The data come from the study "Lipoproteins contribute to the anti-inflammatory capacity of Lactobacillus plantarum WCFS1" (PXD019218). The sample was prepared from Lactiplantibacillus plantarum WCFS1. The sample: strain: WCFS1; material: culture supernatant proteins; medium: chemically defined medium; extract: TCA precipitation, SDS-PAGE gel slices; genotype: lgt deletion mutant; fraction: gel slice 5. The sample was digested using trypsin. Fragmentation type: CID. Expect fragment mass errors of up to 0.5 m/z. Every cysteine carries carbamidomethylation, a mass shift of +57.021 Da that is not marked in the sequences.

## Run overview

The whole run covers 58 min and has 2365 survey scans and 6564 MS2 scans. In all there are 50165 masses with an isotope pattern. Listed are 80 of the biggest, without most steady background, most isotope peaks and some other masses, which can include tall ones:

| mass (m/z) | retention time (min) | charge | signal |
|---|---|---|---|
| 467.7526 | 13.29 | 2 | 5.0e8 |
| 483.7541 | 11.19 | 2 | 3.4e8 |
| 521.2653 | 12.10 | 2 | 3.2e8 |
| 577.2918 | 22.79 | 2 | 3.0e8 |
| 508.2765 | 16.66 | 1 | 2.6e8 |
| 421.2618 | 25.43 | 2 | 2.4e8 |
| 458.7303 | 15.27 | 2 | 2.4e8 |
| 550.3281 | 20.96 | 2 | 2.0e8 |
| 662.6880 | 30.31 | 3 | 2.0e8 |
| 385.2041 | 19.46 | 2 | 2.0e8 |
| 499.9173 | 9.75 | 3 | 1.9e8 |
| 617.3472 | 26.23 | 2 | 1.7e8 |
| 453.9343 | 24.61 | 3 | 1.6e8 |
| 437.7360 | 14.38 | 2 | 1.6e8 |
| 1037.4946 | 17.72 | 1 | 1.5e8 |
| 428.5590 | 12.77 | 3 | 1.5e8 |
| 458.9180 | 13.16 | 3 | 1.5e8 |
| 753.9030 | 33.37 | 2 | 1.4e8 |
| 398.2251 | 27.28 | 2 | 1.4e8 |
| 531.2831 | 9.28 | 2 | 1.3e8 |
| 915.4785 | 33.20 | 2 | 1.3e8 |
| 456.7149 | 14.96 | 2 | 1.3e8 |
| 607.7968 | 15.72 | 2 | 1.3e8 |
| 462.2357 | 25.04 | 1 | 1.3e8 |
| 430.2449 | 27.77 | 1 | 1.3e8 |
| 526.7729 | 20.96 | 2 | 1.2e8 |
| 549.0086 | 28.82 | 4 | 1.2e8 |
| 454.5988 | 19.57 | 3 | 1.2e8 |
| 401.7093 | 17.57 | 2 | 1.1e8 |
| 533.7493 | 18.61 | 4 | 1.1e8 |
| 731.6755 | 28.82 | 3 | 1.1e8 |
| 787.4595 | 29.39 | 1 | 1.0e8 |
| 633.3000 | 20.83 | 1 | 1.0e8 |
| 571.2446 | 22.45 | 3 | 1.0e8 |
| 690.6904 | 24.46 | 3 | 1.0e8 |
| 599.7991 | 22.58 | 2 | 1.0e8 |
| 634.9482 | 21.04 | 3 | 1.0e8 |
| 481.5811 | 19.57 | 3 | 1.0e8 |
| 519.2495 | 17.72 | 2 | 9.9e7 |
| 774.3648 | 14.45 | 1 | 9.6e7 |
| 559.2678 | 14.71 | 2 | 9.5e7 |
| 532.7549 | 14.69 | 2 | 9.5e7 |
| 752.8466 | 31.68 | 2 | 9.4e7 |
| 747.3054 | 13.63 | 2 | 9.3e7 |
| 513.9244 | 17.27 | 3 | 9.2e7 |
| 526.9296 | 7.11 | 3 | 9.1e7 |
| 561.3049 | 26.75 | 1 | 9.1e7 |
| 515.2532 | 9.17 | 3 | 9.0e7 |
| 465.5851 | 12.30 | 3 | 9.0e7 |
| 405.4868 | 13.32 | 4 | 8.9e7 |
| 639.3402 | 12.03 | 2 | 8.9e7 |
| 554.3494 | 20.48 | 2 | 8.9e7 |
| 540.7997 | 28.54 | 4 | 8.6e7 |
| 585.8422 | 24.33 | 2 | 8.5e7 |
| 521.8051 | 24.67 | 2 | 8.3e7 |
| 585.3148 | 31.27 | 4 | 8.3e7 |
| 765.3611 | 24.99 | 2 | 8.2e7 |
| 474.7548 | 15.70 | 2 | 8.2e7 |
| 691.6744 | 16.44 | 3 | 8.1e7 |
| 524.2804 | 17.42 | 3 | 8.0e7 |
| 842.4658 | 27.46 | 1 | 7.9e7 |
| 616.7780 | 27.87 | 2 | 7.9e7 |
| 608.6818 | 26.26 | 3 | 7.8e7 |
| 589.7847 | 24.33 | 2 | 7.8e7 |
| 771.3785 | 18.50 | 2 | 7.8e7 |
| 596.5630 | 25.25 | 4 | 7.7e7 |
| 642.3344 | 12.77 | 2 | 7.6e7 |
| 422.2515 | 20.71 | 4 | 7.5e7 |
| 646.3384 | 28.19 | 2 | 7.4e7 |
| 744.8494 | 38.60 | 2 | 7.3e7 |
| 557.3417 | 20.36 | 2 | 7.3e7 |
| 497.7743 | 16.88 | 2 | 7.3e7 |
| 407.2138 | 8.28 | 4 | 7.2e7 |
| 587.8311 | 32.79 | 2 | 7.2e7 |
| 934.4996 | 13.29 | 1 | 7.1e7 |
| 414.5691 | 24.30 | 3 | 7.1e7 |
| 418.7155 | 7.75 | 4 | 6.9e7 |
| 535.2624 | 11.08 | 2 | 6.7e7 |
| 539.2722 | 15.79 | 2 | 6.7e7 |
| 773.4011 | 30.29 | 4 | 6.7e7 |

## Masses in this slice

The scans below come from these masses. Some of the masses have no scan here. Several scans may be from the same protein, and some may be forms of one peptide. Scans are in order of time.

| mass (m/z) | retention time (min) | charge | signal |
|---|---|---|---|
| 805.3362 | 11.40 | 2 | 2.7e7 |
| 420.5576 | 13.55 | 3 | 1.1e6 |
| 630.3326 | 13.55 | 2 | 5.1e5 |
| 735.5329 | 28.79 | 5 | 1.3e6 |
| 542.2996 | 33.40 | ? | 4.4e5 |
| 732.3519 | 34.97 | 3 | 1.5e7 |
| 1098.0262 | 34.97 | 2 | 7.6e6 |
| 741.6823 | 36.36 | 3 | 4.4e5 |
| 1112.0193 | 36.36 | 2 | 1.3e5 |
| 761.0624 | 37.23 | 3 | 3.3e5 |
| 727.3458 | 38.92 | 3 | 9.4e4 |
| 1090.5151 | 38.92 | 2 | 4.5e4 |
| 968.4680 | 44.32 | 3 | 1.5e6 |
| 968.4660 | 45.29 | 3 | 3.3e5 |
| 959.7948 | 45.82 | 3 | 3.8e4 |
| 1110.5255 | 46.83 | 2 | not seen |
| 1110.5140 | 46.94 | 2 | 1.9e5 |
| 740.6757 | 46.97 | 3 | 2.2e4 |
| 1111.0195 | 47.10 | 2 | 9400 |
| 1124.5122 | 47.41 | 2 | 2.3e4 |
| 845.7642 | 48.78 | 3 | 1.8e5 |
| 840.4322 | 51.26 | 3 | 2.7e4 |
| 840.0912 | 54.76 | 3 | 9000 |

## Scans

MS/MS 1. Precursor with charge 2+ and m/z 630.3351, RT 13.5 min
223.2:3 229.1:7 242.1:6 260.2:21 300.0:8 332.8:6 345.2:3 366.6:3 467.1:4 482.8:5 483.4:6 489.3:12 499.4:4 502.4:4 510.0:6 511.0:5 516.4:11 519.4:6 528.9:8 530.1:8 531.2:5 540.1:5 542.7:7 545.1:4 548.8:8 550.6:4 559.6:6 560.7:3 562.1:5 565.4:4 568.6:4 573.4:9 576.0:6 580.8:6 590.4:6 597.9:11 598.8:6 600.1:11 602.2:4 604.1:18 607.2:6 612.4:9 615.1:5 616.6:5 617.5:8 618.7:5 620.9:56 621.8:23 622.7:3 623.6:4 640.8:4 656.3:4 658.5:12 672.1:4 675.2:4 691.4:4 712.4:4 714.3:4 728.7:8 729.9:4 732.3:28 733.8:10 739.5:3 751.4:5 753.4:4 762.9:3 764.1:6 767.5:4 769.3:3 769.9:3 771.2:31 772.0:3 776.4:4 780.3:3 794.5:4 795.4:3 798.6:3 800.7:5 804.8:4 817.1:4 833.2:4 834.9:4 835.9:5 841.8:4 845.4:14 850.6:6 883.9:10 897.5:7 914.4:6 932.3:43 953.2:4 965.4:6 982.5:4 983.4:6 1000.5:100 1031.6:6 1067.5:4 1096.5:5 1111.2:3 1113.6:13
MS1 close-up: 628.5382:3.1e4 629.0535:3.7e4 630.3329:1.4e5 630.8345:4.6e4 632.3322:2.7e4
Proposed peptides:
* GGNVSIKDNDLK 0.99
Marked peaks: b3+ = 229.1; y2+ = 260.2; y4+ = 489.3; y9++ = 516.4; y10++ = 573.4; y5+ = 604.1; precursor-H2O++ = 620.9; b7+ = 656.3; y6-H2O+ = 714.3; y6+ = 732.3; b8+ = 771.2; b8+ M+1 = 772.0; y7+ = 845.4; y8+ = 932.3; b10-H2O+ = 982.5; b10-NH3+ = 983.4; b10+ = 1000.5; y9+ = 1031.6; b11-NH3+ = 1096.5; b11+ = 1113.6

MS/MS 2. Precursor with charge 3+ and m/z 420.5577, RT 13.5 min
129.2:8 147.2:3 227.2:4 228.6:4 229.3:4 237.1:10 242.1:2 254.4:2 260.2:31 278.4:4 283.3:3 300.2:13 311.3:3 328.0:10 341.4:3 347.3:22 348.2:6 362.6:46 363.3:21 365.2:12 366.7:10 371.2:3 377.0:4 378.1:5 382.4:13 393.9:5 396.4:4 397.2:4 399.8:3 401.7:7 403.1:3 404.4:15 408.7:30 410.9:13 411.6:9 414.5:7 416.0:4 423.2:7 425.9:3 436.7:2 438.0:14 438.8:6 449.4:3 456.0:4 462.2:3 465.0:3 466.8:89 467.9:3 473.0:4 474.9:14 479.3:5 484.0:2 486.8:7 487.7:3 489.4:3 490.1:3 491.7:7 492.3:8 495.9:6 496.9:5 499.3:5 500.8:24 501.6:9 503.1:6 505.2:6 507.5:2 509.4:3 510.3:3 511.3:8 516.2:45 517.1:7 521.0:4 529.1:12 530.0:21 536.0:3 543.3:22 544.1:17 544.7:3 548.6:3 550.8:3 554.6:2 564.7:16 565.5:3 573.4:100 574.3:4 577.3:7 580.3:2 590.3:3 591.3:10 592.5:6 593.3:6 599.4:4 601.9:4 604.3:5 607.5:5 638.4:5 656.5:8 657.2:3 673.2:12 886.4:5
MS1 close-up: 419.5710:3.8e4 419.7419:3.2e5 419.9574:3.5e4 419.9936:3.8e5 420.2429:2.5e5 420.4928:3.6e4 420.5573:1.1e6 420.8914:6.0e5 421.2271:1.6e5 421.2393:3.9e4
Same neutral mass as scan 1, in a different charge state and at about the same time. Recurring here: that scan's b7+, y2+, y4+, y5+, y9++ and y10++.
Proposed peptides:
* GGNVSIKDNDLK 0.99
Marked peaks: y1+ = 147.2; y2+ = 260.2; a4+ = 300.2; b4+ = 328.0; y6++ = 366.7; y8++ = 466.8; y4+ = 489.4; b10++ = 500.8; y9++ = 516.2; y10++ = 573.4; y5+ = 604.3; b7+ = 656.5

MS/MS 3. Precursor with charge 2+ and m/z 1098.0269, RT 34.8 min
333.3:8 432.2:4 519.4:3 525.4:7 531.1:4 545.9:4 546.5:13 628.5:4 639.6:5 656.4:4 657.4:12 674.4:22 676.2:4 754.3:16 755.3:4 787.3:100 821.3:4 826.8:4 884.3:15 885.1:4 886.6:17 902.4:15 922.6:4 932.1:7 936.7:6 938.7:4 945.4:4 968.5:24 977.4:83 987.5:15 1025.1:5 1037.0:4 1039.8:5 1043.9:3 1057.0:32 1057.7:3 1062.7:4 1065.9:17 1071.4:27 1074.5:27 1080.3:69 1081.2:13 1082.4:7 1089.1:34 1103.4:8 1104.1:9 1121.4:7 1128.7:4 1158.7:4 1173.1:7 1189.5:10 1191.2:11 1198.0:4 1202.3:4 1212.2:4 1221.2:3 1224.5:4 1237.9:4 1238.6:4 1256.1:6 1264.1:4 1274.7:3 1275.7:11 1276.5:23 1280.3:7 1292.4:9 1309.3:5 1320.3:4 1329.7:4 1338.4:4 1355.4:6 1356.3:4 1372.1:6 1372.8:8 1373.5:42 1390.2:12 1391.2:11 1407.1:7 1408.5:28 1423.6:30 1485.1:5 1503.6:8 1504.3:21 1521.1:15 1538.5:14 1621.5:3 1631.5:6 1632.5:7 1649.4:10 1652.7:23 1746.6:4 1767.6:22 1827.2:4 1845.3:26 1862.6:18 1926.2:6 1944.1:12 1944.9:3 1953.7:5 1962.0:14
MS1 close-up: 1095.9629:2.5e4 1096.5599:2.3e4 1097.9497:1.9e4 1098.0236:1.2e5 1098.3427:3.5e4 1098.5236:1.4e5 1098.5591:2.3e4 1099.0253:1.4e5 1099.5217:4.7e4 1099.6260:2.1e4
Proposed peptides:
* QIWDNDM[+15.9949]SDSTVLQNVVSK 0.99
Marked peaks: y3+ = 333.3; y4+ = 432.2; y6-H2O+ = 656.4; b5+ or y6-NH3+ = 657.4; y6+ = 674.4; b6-H2O+ = 754.3; y7+ = 787.3; y15++ = 826.8; y16++ = 884.3; y8+ = 886.6; b7-NH3+ = 902.4; y17-H2O++ = 968.5; y17++ = 977.4; y9+ = 987.5; y10+ = 1074.5; precursor-H2O++ = 1089.1; b9-H2O+ = 1103.4; b9+ = 1121.4; y11+ = 1189.5; b10-NH3+ = 1191.2; y12+ = 1276.5; b11-NH3+ = 1292.4; b11+ = 1309.3; b12+ = 1408.5; y13+ = 1423.6; b13-H2O+ = 1503.6; y14+ = 1538.5; b14-H2O+ = 1631.5; b14+ = 1649.4; y15+ = 1652.7; b15-NH3+ = 1746.6; y16+ = 1767.6; b16+ = 1862.6; y17+ = 1953.7; b17+ = 1962.0

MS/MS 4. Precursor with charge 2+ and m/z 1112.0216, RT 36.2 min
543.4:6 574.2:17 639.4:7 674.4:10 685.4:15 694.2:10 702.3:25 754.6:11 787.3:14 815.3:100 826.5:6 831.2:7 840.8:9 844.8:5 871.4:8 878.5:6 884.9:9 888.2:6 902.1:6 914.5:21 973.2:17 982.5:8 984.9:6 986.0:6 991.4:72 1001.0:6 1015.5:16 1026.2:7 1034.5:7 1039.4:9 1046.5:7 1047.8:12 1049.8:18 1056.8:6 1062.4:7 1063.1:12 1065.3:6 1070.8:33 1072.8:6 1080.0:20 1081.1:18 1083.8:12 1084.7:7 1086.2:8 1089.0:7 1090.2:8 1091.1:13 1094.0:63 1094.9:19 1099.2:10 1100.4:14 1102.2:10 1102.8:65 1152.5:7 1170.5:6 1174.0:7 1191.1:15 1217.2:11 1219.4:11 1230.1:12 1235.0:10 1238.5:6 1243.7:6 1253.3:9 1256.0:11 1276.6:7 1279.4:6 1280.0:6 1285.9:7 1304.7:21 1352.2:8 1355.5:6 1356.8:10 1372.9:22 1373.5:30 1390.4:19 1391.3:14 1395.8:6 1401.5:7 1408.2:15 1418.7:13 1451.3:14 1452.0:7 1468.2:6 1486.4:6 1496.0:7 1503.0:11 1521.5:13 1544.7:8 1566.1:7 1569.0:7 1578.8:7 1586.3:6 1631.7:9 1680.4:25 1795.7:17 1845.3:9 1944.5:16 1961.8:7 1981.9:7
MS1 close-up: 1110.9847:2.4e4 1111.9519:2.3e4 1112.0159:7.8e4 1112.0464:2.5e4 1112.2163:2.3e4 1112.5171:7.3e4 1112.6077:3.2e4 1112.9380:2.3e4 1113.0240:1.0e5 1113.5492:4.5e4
Against scan 3, the neutral mass is about 27.99 Da heavier. The peaks in common include that scan's b17+. Shifted by that mass: scan 3's y6+ to 702.3, y7+ to 815.3, y8+ to 914.5, y9+ to 1015.5, y12+ to 1304.7.
Proposed peptides:
* QIWDNDM[+15.9949]SDSTVLQNVVS[+27.9949]K 0.90
Marked peaks: y5+ = 574.2; b5-H2O+ = 639.4; y6+ = 702.3; y7+ = 815.3; y15++ = 840.8; b7-NH3+ = 902.1; y8+ = 914.5; y17++ = 991.4; y9+ = 1015.5; y18++ = 1047.8; precursor-H2O++ = 1102.8; y12+ = 1304.7; b12-H2O+ = 1390.4; b12-H2O+ M+1 = 1391.3; b13+ = 1521.5; b14-H2O+ = 1631.7; y16+ = 1795.7; b17+ = 1961.8; y17+ = 1981.9

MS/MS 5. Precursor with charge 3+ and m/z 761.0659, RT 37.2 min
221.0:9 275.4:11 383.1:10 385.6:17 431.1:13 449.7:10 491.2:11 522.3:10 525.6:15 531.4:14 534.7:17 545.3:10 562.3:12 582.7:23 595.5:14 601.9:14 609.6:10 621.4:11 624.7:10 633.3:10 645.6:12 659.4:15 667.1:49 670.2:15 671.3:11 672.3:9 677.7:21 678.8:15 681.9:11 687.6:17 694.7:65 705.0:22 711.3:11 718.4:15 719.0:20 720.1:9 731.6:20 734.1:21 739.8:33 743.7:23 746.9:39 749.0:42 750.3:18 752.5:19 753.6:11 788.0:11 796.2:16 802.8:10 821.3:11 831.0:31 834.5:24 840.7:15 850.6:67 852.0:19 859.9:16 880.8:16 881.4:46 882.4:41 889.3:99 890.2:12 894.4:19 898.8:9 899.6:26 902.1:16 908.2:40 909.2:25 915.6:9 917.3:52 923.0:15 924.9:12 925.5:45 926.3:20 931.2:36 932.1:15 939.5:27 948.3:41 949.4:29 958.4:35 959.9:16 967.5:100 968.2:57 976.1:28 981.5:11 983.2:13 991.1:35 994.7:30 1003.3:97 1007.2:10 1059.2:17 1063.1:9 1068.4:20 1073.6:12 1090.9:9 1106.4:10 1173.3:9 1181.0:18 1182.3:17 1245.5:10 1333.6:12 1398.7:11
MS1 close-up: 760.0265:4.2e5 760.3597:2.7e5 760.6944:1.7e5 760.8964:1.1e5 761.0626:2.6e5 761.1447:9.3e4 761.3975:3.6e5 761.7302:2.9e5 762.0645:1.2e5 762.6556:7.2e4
Proposed peptides:
* M[+15.9949]EATATSLKPEVVFDDTVLAK 0.99
Marked peaks: b4-H2O+ = 431.1; y5+ = 531.4; b6+ = 621.4; y12++ = 667.1; b13++ = 687.6; b8+ = 821.3; y15++ = 831.0; y16++ = 881.4; y8+ or y17-H2O++ = 908.2; y17++ = 917.3; y18++ = 967.5; b18++ = 976.1; y19++ = 1003.3; b20++ = 1068.4

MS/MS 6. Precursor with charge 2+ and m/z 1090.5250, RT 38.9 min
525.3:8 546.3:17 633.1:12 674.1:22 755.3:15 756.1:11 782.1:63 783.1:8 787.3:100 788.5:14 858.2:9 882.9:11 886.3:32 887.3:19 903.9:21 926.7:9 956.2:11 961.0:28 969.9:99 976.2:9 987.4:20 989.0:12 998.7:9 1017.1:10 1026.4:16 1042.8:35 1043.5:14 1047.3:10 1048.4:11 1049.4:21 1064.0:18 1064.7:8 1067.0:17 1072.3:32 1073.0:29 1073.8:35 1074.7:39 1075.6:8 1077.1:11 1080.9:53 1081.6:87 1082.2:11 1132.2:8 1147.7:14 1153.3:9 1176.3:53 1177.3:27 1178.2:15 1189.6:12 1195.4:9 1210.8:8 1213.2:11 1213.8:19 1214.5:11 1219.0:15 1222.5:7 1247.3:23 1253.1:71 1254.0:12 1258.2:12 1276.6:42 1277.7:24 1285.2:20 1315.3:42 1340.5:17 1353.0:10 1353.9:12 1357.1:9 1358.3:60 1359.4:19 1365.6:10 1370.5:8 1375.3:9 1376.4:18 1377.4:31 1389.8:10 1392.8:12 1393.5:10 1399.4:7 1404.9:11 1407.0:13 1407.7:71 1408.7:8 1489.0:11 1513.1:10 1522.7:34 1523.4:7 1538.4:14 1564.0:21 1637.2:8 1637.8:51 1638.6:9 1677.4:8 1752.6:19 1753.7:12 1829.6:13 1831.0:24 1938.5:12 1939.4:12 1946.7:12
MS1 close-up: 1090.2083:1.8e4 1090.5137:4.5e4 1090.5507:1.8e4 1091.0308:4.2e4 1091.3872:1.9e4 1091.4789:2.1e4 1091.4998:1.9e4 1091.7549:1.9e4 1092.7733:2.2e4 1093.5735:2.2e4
Against scan 3, the neutral mass is about 15.00 Da lighter. Shared peaks include scan 3's y6+, y7+, y9+, y10+, y11+ and y12+. Moved by the same mass, divided by the ion's charge: that scan's b17+ to 1946.7, y15+ to 1637.8, y16+ to 1752.6, y17++ to 969.9.
Proposed peptides:
* QIWDN[+0.9840]DMSDSTVLQNVVSK 0.98
Marked peaks: b4-H2O+ = 525.3; y5+ = 546.3; y6+ = 674.1; b6-H2O+ = 755.3; y7+ = 787.3; y7+ M+1 = 788.5; b7-H2O+ or y8+ = 886.3; y17++ = 969.9; y9+ = 987.4; y10+ = 1074.7; y10+ M+1 = 1075.6; precursor-H2O++ = 1081.6; y11+ = 1189.6; y12+ = 1276.6; y12+ M+1 = 1277.7; b12-NH3+ = 1376.4; y13+ = 1407.7; y13+ M+1 = 1408.7; y14+ = 1522.7; y15+ = 1637.8; y16+ = 1752.6; y16+ M+1 = 1753.7; b17+ = 1946.7

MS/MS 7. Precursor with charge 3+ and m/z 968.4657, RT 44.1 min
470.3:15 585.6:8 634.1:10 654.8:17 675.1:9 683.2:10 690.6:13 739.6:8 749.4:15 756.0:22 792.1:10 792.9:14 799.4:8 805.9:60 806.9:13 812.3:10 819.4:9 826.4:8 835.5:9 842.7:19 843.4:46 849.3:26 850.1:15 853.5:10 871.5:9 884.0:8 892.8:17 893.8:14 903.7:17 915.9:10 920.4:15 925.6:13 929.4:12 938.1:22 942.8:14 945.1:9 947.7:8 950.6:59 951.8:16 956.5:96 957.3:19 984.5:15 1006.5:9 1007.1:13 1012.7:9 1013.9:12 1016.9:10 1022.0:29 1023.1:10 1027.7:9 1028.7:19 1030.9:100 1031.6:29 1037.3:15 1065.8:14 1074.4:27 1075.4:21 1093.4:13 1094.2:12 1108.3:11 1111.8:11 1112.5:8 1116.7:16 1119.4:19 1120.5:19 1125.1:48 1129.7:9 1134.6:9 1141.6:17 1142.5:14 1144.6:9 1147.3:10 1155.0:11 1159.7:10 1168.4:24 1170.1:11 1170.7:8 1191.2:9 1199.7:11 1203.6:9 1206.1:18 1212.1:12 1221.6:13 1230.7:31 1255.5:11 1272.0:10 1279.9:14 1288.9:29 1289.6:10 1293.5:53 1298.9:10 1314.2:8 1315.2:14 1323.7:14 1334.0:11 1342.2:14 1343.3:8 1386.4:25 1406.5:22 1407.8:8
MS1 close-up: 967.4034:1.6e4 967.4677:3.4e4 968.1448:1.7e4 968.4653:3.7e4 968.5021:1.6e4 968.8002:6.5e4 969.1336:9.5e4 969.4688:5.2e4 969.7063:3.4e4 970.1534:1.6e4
Proposed peptides:
* GGNVS[+27.9949]IKDNDLKDILSSYLSTSSSSSSN 0.80
* something unlisted 0.20
Marked peaks: b14++ = 749.4; b8+ = 799.4; b15++ = 805.9; y9+ = 843.4; y10+ = 956.5; y10+ M+1 = 957.3; b19++ = 1030.9; b20++ = 1074.4; y11+ = 1119.4; b21++ = 1125.1; b11+ = 1141.6; b11+ M+1 = 1142.5; b23++ = 1212.1; y23++ = 1230.7; b24++ = 1255.5; y13+ = 1293.5; y14+ = 1406.5

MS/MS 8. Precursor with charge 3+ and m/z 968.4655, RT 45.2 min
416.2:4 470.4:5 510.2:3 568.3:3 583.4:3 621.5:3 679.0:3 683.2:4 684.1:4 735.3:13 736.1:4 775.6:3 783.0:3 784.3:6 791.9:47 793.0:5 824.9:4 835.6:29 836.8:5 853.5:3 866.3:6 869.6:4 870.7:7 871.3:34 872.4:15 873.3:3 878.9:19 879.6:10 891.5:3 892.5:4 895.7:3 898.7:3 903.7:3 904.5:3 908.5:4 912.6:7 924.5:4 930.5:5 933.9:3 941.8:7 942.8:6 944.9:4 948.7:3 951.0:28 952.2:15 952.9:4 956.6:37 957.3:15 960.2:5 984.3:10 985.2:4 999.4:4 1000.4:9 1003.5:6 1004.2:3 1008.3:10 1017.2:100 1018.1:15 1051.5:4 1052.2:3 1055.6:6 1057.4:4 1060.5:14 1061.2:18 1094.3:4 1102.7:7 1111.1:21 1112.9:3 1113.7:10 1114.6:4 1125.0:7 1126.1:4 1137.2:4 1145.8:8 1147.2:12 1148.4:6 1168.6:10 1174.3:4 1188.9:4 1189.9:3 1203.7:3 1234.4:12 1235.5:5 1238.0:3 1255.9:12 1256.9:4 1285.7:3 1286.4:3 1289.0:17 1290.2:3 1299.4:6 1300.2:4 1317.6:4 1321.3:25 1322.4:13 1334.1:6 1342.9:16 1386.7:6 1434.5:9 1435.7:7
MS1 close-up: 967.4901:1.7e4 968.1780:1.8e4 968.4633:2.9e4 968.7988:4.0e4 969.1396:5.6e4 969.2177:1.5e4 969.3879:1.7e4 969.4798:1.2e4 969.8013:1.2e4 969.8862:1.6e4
Proposed peptides:
* GGNVSIKDNDLKDILSSYLSTS[+27.9949]SSSSSN 0.75
* something unlisted 0.25
Marked peaks: b6-H2O+ = 510.2; y7+ = 683.2; b14++ = 735.3; y8+ = 784.3; b15++ = 791.9; b16++ = 835.6; y9+ = 871.3; y9+ M+1 = 872.4; b17++ = 878.9; y10+ = 984.3; y10+ M+1 = 985.2; b10+ = 1000.4; b19++ = 1017.2; b20++ = 1060.5; b21++ = 1111.1; b11+ = 1113.7; b11+ M+1 = 1114.6; y11+ = 1147.2; y11+ M+1 = 1148.4; b22++ = 1168.6; y12+ = 1234.4; y12+ M+1 = 1235.5; b24++ = 1255.9; y24++ = 1289.0; y13+ = 1321.3; y13+ M+1 = 1322.4; b26++ = 1342.9; y14+ = 1434.5

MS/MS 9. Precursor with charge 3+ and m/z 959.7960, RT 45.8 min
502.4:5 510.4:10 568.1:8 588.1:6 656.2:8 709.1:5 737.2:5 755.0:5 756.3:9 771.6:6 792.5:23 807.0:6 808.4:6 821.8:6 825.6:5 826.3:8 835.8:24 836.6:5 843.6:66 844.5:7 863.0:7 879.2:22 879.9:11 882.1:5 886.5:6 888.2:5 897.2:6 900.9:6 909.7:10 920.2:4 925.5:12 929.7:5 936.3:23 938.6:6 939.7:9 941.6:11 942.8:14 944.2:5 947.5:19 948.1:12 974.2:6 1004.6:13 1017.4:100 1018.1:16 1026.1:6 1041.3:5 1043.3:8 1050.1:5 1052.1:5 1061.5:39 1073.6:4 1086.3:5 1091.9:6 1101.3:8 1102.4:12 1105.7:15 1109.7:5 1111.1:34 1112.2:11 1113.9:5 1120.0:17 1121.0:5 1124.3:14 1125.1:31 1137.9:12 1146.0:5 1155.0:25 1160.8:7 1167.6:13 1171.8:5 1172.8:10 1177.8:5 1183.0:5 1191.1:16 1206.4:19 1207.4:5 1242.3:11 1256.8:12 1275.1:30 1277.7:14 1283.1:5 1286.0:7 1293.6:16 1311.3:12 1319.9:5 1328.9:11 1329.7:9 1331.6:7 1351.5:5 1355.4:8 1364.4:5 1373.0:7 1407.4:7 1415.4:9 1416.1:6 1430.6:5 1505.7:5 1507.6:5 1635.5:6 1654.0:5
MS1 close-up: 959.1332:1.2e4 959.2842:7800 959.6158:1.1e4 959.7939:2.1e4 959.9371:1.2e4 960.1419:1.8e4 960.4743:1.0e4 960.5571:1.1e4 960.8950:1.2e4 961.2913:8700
Proposed peptides:
* GGNVSIKDN[+0.9840]DLKDILSSYLSTSSSSSSN as its M+1 isotope 0.90
Marked peaks: b6-H2O+ = 510.4; y8+ = 756.3; b8+ = 771.6; b15++ = 792.5; y9+ = 843.6; y9+ M+1 = 844.5; b17++ = 879.9; y17++ = 882.1; b9+ = 886.5; b19++ = 1017.4; b20++ = 1061.5; y21++ = 1111.1; b22++ = 1155.0; y12+ = 1206.4; y12+ M+1 = 1207.4; b24++ = 1242.3; y24++ = 1275.1; y13+ = 1293.6

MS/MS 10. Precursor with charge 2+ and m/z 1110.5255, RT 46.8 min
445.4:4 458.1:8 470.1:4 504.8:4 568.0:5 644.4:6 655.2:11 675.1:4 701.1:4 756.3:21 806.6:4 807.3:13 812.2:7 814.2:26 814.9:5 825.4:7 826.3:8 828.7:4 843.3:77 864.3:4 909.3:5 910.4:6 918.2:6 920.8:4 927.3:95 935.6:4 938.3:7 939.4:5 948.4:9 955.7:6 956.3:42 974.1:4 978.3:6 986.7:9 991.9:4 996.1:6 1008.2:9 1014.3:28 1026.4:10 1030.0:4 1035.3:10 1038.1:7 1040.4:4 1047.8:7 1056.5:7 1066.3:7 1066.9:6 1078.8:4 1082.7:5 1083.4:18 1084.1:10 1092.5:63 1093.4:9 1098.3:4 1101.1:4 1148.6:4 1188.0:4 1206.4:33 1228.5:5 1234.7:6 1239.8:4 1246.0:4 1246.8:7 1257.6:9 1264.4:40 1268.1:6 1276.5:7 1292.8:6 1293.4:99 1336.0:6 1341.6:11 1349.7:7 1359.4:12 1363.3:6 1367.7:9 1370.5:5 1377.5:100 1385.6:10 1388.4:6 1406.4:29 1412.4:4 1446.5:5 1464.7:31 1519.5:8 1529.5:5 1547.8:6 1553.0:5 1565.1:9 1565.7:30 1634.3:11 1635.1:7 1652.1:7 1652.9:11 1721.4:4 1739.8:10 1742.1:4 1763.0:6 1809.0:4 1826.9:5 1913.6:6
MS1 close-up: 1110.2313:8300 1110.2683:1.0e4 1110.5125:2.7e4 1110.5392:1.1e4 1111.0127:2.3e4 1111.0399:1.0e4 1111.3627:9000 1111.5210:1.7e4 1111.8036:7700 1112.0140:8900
Proposed peptides:
* DNDLKDILSSYLSTSSSSSSN 0.99
Marked peaks: b4+ = 458.1; y7+ = 655.2; b6+ = 701.1; y8+ = 756.3; b7+ = 814.2; y9+ = 843.3; b8-H2O+ = 909.3; b8-NH3+ = 910.4; b8+ = 927.3; y10+ = 956.3; b9+ = 1014.3; b10-H2O+ = 1083.4; y12+ = 1206.4; b11+ = 1264.4; y13-NH3+ = 1276.5; y13+ = 1293.4; b12-H2O+ = 1359.4; b12+ = 1377.5; y14+ = 1406.4; b13-H2O+ = 1446.5; b13+ = 1464.7; y15+ = 1519.5; b14-H2O+ = 1547.8; b14+ = 1565.7; b15+ = 1652.9; b16+ = 1739.8; b17+ = 1826.9

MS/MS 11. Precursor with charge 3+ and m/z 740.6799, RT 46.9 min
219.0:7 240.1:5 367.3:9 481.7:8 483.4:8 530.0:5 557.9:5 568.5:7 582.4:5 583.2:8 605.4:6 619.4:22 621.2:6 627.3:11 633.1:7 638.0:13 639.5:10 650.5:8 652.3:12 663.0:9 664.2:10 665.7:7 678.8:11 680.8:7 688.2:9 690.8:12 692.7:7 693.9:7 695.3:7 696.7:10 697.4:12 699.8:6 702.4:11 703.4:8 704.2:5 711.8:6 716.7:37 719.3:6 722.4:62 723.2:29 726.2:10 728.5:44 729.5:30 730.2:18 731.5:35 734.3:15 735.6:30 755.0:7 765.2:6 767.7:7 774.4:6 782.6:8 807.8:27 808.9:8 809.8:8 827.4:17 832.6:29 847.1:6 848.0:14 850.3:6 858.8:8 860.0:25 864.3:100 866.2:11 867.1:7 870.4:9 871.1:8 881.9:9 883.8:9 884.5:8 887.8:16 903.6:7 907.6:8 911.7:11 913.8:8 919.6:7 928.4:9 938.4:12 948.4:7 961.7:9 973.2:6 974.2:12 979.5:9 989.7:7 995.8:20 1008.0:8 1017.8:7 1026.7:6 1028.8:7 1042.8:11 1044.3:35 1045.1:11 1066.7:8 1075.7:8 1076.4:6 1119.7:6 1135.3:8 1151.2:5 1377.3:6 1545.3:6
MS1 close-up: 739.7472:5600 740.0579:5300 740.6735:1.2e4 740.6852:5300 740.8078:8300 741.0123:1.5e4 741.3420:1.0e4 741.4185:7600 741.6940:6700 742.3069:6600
Proposed peptides:
* DNDLKDILSSYLSTSSSSSSN 0.90
Marked peaks: b11++ = 633.1; b15++ = 827.4; b16++ = 870.4; y17++ = 881.9; y18++ or y10-H2O+ = 938.4; y19++ = 995.8; b20++ = 1044.3; y11+ = 1119.7

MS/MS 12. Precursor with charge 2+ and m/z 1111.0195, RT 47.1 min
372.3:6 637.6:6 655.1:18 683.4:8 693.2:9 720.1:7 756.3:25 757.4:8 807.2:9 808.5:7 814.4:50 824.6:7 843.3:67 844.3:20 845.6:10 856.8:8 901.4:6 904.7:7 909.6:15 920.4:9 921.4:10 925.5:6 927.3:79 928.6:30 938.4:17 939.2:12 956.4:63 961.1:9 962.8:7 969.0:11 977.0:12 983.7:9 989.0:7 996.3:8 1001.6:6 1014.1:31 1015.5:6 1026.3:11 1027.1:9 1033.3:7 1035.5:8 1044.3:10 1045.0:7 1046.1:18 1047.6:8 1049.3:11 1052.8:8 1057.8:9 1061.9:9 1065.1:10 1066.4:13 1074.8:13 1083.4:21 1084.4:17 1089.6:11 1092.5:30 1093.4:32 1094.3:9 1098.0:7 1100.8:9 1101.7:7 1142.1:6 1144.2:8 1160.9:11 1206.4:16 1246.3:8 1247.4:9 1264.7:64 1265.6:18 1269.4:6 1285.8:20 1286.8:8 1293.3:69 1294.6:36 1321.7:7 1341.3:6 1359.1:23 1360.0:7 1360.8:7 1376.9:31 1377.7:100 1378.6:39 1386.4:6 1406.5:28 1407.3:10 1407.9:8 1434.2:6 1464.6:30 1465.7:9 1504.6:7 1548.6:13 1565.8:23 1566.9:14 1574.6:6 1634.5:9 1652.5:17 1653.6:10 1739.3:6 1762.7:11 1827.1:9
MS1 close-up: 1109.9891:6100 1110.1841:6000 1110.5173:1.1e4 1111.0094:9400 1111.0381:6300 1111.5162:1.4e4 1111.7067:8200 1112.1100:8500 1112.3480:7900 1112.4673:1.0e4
Proposed peptides:
* DNDLKDILSSYLSTSSSSSSN as its M+1 isotope 0.99
Marked peaks: y7+ = 655.1; b6-H2O+ = 683.4; y8+ = 756.3; y8+ M+1 = 757.4; b7+ = 814.4; y9+ = 843.3; y9+ M+1 = 844.3; b8-H2O+ = 909.6; b8+ = 927.3; y10-H2O+ or y18++ = 938.4; y10+ = 956.4; y19++ or b9-H2O+ = 996.3; b10-H2O+ = 1083.4; b10-H2O+ M+1 = 1084.4; y12+ = 1206.4; b11+ = 1264.7; b11+ M+1 = 1265.6; y13+ = 1293.3; b12-NH3+ = 1360.8; b12+ = 1377.7; b12+ M+1 = 1378.6; y14+ = 1406.5; y14+ M+1 = 1407.3; b13+ = 1464.6; b13+ M+1 = 1465.7; b14-NH3+ = 1548.6; b14+ = 1565.8; b14+ M+1 = 1566.9; y17+ = 1762.7

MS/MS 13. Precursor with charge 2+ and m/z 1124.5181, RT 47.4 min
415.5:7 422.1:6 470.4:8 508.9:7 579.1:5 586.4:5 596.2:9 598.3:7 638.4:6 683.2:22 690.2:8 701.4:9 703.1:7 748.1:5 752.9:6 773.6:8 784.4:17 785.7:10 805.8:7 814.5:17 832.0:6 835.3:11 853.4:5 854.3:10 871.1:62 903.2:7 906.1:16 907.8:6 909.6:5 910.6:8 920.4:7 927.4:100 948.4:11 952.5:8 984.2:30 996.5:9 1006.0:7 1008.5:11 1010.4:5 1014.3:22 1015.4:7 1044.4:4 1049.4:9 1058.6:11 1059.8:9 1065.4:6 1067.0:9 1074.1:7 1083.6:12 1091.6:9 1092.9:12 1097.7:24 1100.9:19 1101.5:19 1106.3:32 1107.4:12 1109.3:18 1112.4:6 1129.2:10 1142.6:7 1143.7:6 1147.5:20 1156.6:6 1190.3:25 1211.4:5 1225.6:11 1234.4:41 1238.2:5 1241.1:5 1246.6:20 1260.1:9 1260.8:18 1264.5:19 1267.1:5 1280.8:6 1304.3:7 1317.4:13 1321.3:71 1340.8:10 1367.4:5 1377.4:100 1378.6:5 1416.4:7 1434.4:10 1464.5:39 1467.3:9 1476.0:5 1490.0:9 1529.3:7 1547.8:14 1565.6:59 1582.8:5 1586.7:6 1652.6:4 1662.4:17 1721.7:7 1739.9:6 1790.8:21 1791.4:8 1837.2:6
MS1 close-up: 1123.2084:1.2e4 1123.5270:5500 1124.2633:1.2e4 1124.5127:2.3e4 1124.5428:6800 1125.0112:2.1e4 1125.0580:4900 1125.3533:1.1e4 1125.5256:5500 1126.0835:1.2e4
Proposed peptides: none found

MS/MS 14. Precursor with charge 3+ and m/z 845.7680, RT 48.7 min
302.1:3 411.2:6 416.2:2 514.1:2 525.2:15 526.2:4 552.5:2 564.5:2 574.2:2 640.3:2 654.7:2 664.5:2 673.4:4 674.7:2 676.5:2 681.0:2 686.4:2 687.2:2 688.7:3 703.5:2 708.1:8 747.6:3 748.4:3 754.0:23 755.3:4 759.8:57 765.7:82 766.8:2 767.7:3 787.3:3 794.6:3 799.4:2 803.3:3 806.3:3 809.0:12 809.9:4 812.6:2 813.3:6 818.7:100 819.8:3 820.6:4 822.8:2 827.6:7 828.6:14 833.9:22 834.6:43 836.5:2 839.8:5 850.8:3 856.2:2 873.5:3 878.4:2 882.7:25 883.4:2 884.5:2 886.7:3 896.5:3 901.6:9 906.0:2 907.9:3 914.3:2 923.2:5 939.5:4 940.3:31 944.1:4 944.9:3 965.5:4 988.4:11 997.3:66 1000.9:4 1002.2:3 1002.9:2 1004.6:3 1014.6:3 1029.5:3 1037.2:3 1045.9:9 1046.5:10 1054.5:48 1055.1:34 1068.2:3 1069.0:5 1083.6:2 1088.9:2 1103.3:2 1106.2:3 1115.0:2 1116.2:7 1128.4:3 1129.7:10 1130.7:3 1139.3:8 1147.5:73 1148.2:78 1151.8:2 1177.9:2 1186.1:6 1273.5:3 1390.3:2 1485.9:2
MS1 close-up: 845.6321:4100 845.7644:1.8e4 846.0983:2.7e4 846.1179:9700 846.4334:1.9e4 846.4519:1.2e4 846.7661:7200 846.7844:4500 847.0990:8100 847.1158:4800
Relative to scan 3, this peptide measures about 340.24 Da heavier. Moved by the same mass, divided by the ion's charge: scan 3's y3+ to 673.4 (y6+ here), y6+ to 1014.6 (y9+ here), y15++ to 997.3 (y18++ here), y16++ to 1054.5 (y19++ here), y17++ to 1147.5 (y20++ here).
Proposed peptides:
* QIWDNDM[+15.9949]SDSTVLQNVVSKVLK 0.99
Marked peaks: b3-NH3+ = 411.2; b4-H2O+ = 525.2; b5-NH3+ = 640.3; y6+ = 673.4; y13++ = 708.1; y14++ or y20+++ = 765.7; y15++ = 809.0; y16++ or b15++ = 882.7; y8+ = 886.7; y17++ = 940.3; y18++ = 997.3; y9+ = 1014.6; y19-H2O++ or y19-NH3++ = 1045.9; y19++ = 1054.5; b20-H2O++ = 1129.7; y20++ = 1147.5

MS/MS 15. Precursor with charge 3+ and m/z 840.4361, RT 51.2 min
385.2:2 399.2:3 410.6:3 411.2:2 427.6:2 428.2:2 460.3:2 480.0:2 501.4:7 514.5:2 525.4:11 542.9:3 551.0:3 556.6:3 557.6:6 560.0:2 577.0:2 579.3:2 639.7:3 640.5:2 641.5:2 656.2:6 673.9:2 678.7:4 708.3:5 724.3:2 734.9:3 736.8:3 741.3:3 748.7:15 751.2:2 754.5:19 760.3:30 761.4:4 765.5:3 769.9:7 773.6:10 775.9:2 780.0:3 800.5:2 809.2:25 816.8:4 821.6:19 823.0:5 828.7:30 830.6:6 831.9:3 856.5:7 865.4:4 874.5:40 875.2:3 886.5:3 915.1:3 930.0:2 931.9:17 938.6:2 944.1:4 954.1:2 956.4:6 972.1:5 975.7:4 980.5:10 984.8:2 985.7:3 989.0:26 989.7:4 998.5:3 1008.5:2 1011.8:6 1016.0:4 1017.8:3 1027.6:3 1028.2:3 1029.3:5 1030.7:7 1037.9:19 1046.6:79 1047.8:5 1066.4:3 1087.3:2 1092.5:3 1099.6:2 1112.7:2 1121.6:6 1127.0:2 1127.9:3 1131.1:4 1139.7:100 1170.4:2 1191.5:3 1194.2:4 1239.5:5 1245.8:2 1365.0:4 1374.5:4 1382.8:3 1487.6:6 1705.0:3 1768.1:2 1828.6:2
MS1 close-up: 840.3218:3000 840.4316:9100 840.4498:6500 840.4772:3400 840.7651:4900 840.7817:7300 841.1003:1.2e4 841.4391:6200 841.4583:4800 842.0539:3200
Relative to scan 14, this peptide measures about 16.00 Da lighter. Shared peaks include scan 14's y8+ and y15++. Moved by the same mass, divided by the ion's charge: scan 14's y17++ to 931.9, y18++ to 989.0, y19++ to 1046.6, y20++ to 1139.7.
Proposed peptides:
* QIWDNDMSDSTVLQNVVSKVLK 0.99
Marked peaks: b3-NH3+ = 411.2; b3+ = 428.2; b4-H2O+ = 525.4; y20+++ = 760.3; y14++ = 765.5; y15++ = 809.2; b15++ or y16++ = 874.5; y8+ = 886.5; y17++ = 931.9; y18-NH3++ or y18-H2O++ = 980.5; y18++ = 989.0; y19-H2O++ or y19-NH3++ = 1037.9; y19++ = 1046.6; y10+ = 1127.9; y20++ = 1139.7; b13-H2O+ = 1487.6

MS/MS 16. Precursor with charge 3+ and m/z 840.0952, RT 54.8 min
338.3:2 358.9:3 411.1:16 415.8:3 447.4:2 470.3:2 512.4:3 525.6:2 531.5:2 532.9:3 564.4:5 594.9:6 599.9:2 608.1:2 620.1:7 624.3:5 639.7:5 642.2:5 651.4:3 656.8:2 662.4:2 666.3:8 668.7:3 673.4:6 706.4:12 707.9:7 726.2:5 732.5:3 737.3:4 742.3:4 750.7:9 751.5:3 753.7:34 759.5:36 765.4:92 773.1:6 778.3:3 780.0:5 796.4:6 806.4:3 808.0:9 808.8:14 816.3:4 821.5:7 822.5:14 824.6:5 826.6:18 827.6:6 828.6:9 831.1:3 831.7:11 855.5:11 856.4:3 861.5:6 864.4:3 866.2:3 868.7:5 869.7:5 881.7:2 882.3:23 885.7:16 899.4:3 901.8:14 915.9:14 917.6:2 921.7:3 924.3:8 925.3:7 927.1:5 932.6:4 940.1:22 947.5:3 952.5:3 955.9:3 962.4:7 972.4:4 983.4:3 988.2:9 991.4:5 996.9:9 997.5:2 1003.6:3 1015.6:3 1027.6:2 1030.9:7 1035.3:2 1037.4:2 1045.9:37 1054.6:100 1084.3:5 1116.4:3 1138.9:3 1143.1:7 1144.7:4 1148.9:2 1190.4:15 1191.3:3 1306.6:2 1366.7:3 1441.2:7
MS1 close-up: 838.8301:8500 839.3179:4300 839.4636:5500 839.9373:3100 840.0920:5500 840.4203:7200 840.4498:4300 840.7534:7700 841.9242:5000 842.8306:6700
Compared with scan 14, this peptide measures about 17.02 Da lighter. Recurring here: scan 14's y6+, y13++, y15++, y17++, y18++ and y19++.
Proposed peptides:
* [-17.0265]-QIWDNDM[+15.9949]SDSTVLQNVVSKVLK 0.99
Marked peaks: b3+ = 411.1; y6+ = 673.4; y13++ = 707.9; b6-H2O+ = 737.3; y20-H2O+++ = 759.5; y14++ = 765.4; b14-H2O++ = 808.0; y15++ = 808.8; y16++ = 882.3; y17++ = 940.1; y18-H2O++ = 988.2; y18++ = 996.9; y19-H2O++ or y19-NH3++ = 1045.9; y19++ = 1054.6

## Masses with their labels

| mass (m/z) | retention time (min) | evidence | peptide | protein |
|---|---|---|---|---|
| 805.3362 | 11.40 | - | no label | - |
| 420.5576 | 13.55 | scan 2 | GGNVSIKDNDLK | prsA1 |
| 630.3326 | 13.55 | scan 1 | GGNVSIKDNDLK | prsA1 |
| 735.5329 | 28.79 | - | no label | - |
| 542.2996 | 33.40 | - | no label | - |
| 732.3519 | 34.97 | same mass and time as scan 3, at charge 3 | QIWDNDM[+15.9949]SDSTVLQNVVSK | prsA1 |
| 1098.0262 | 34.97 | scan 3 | QIWDNDM[+15.9949]SDSTVLQNVVSK | prsA1 |
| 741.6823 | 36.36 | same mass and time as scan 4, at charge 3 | QIWDNDM[+15.9949]SDSTVLQNVVS[+27.9949]K | prsA1 |
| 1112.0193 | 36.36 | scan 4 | QIWDNDM[+15.9949]SDSTVLQNVVS[+27.9949]K | prsA1 |
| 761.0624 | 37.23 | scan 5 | M[+15.9949]EATATSLKPEVVFDDTVLAK | asp2 |
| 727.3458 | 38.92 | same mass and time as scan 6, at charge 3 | QIWDN[+0.9840]DMSDSTVLQNVVSK | prsA1 |
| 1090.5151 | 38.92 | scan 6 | QIWDN[+0.9840]DMSDSTVLQNVVSK | prsA1 |
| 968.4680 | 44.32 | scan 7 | GGNVS[+27.9949]IKDNDLKDILSSYLSTSSSSSSN (uncertain) | prsA1, if the peptide is right |
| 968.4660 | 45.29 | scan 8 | GGNVSIKDNDLKDILSSYLSTS[+27.9949]SSSSSN (uncertain) | prsA1, if the peptide is right |
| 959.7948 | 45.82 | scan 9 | GGNVSIKDN[+0.9840]DLKDILSSYLSTSSSSSSN as its M+1 isotope | prsA1 |
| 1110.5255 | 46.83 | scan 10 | DNDLKDILSSYLSTSSSSSSN | prsA1 |
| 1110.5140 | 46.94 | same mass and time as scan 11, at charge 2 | DNDLKDILSSYLSTSSSSSSN | prsA1 |
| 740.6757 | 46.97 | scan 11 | DNDLKDILSSYLSTSSSSSSN | prsA1 |
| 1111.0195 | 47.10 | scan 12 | DNDLKDILSSYLSTSSSSSSN as its M+1 isotope | prsA1 |
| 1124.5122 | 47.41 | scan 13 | no label | - |
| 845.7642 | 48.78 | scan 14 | QIWDNDM[+15.9949]SDSTVLQNVVSKVLK | prsA1 |
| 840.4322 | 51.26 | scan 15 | QIWDNDMSDSTVLQNVVSKVLK | prsA1 |
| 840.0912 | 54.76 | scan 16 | [-17.0265]-QIWDNDM[+15.9949]SDSTVLQNVVSKVLK | prsA1 |

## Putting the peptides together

- Scans 1, 2, 3, 4, 6, 9, 10, 11, 12, 14, 15 and 16: 5 peptides of Foldase protein PrsA 1 (prsA1, Q88X05). These scans cover residues 249-298 of its 298 residues. Scans 7 and 8 may belong here too.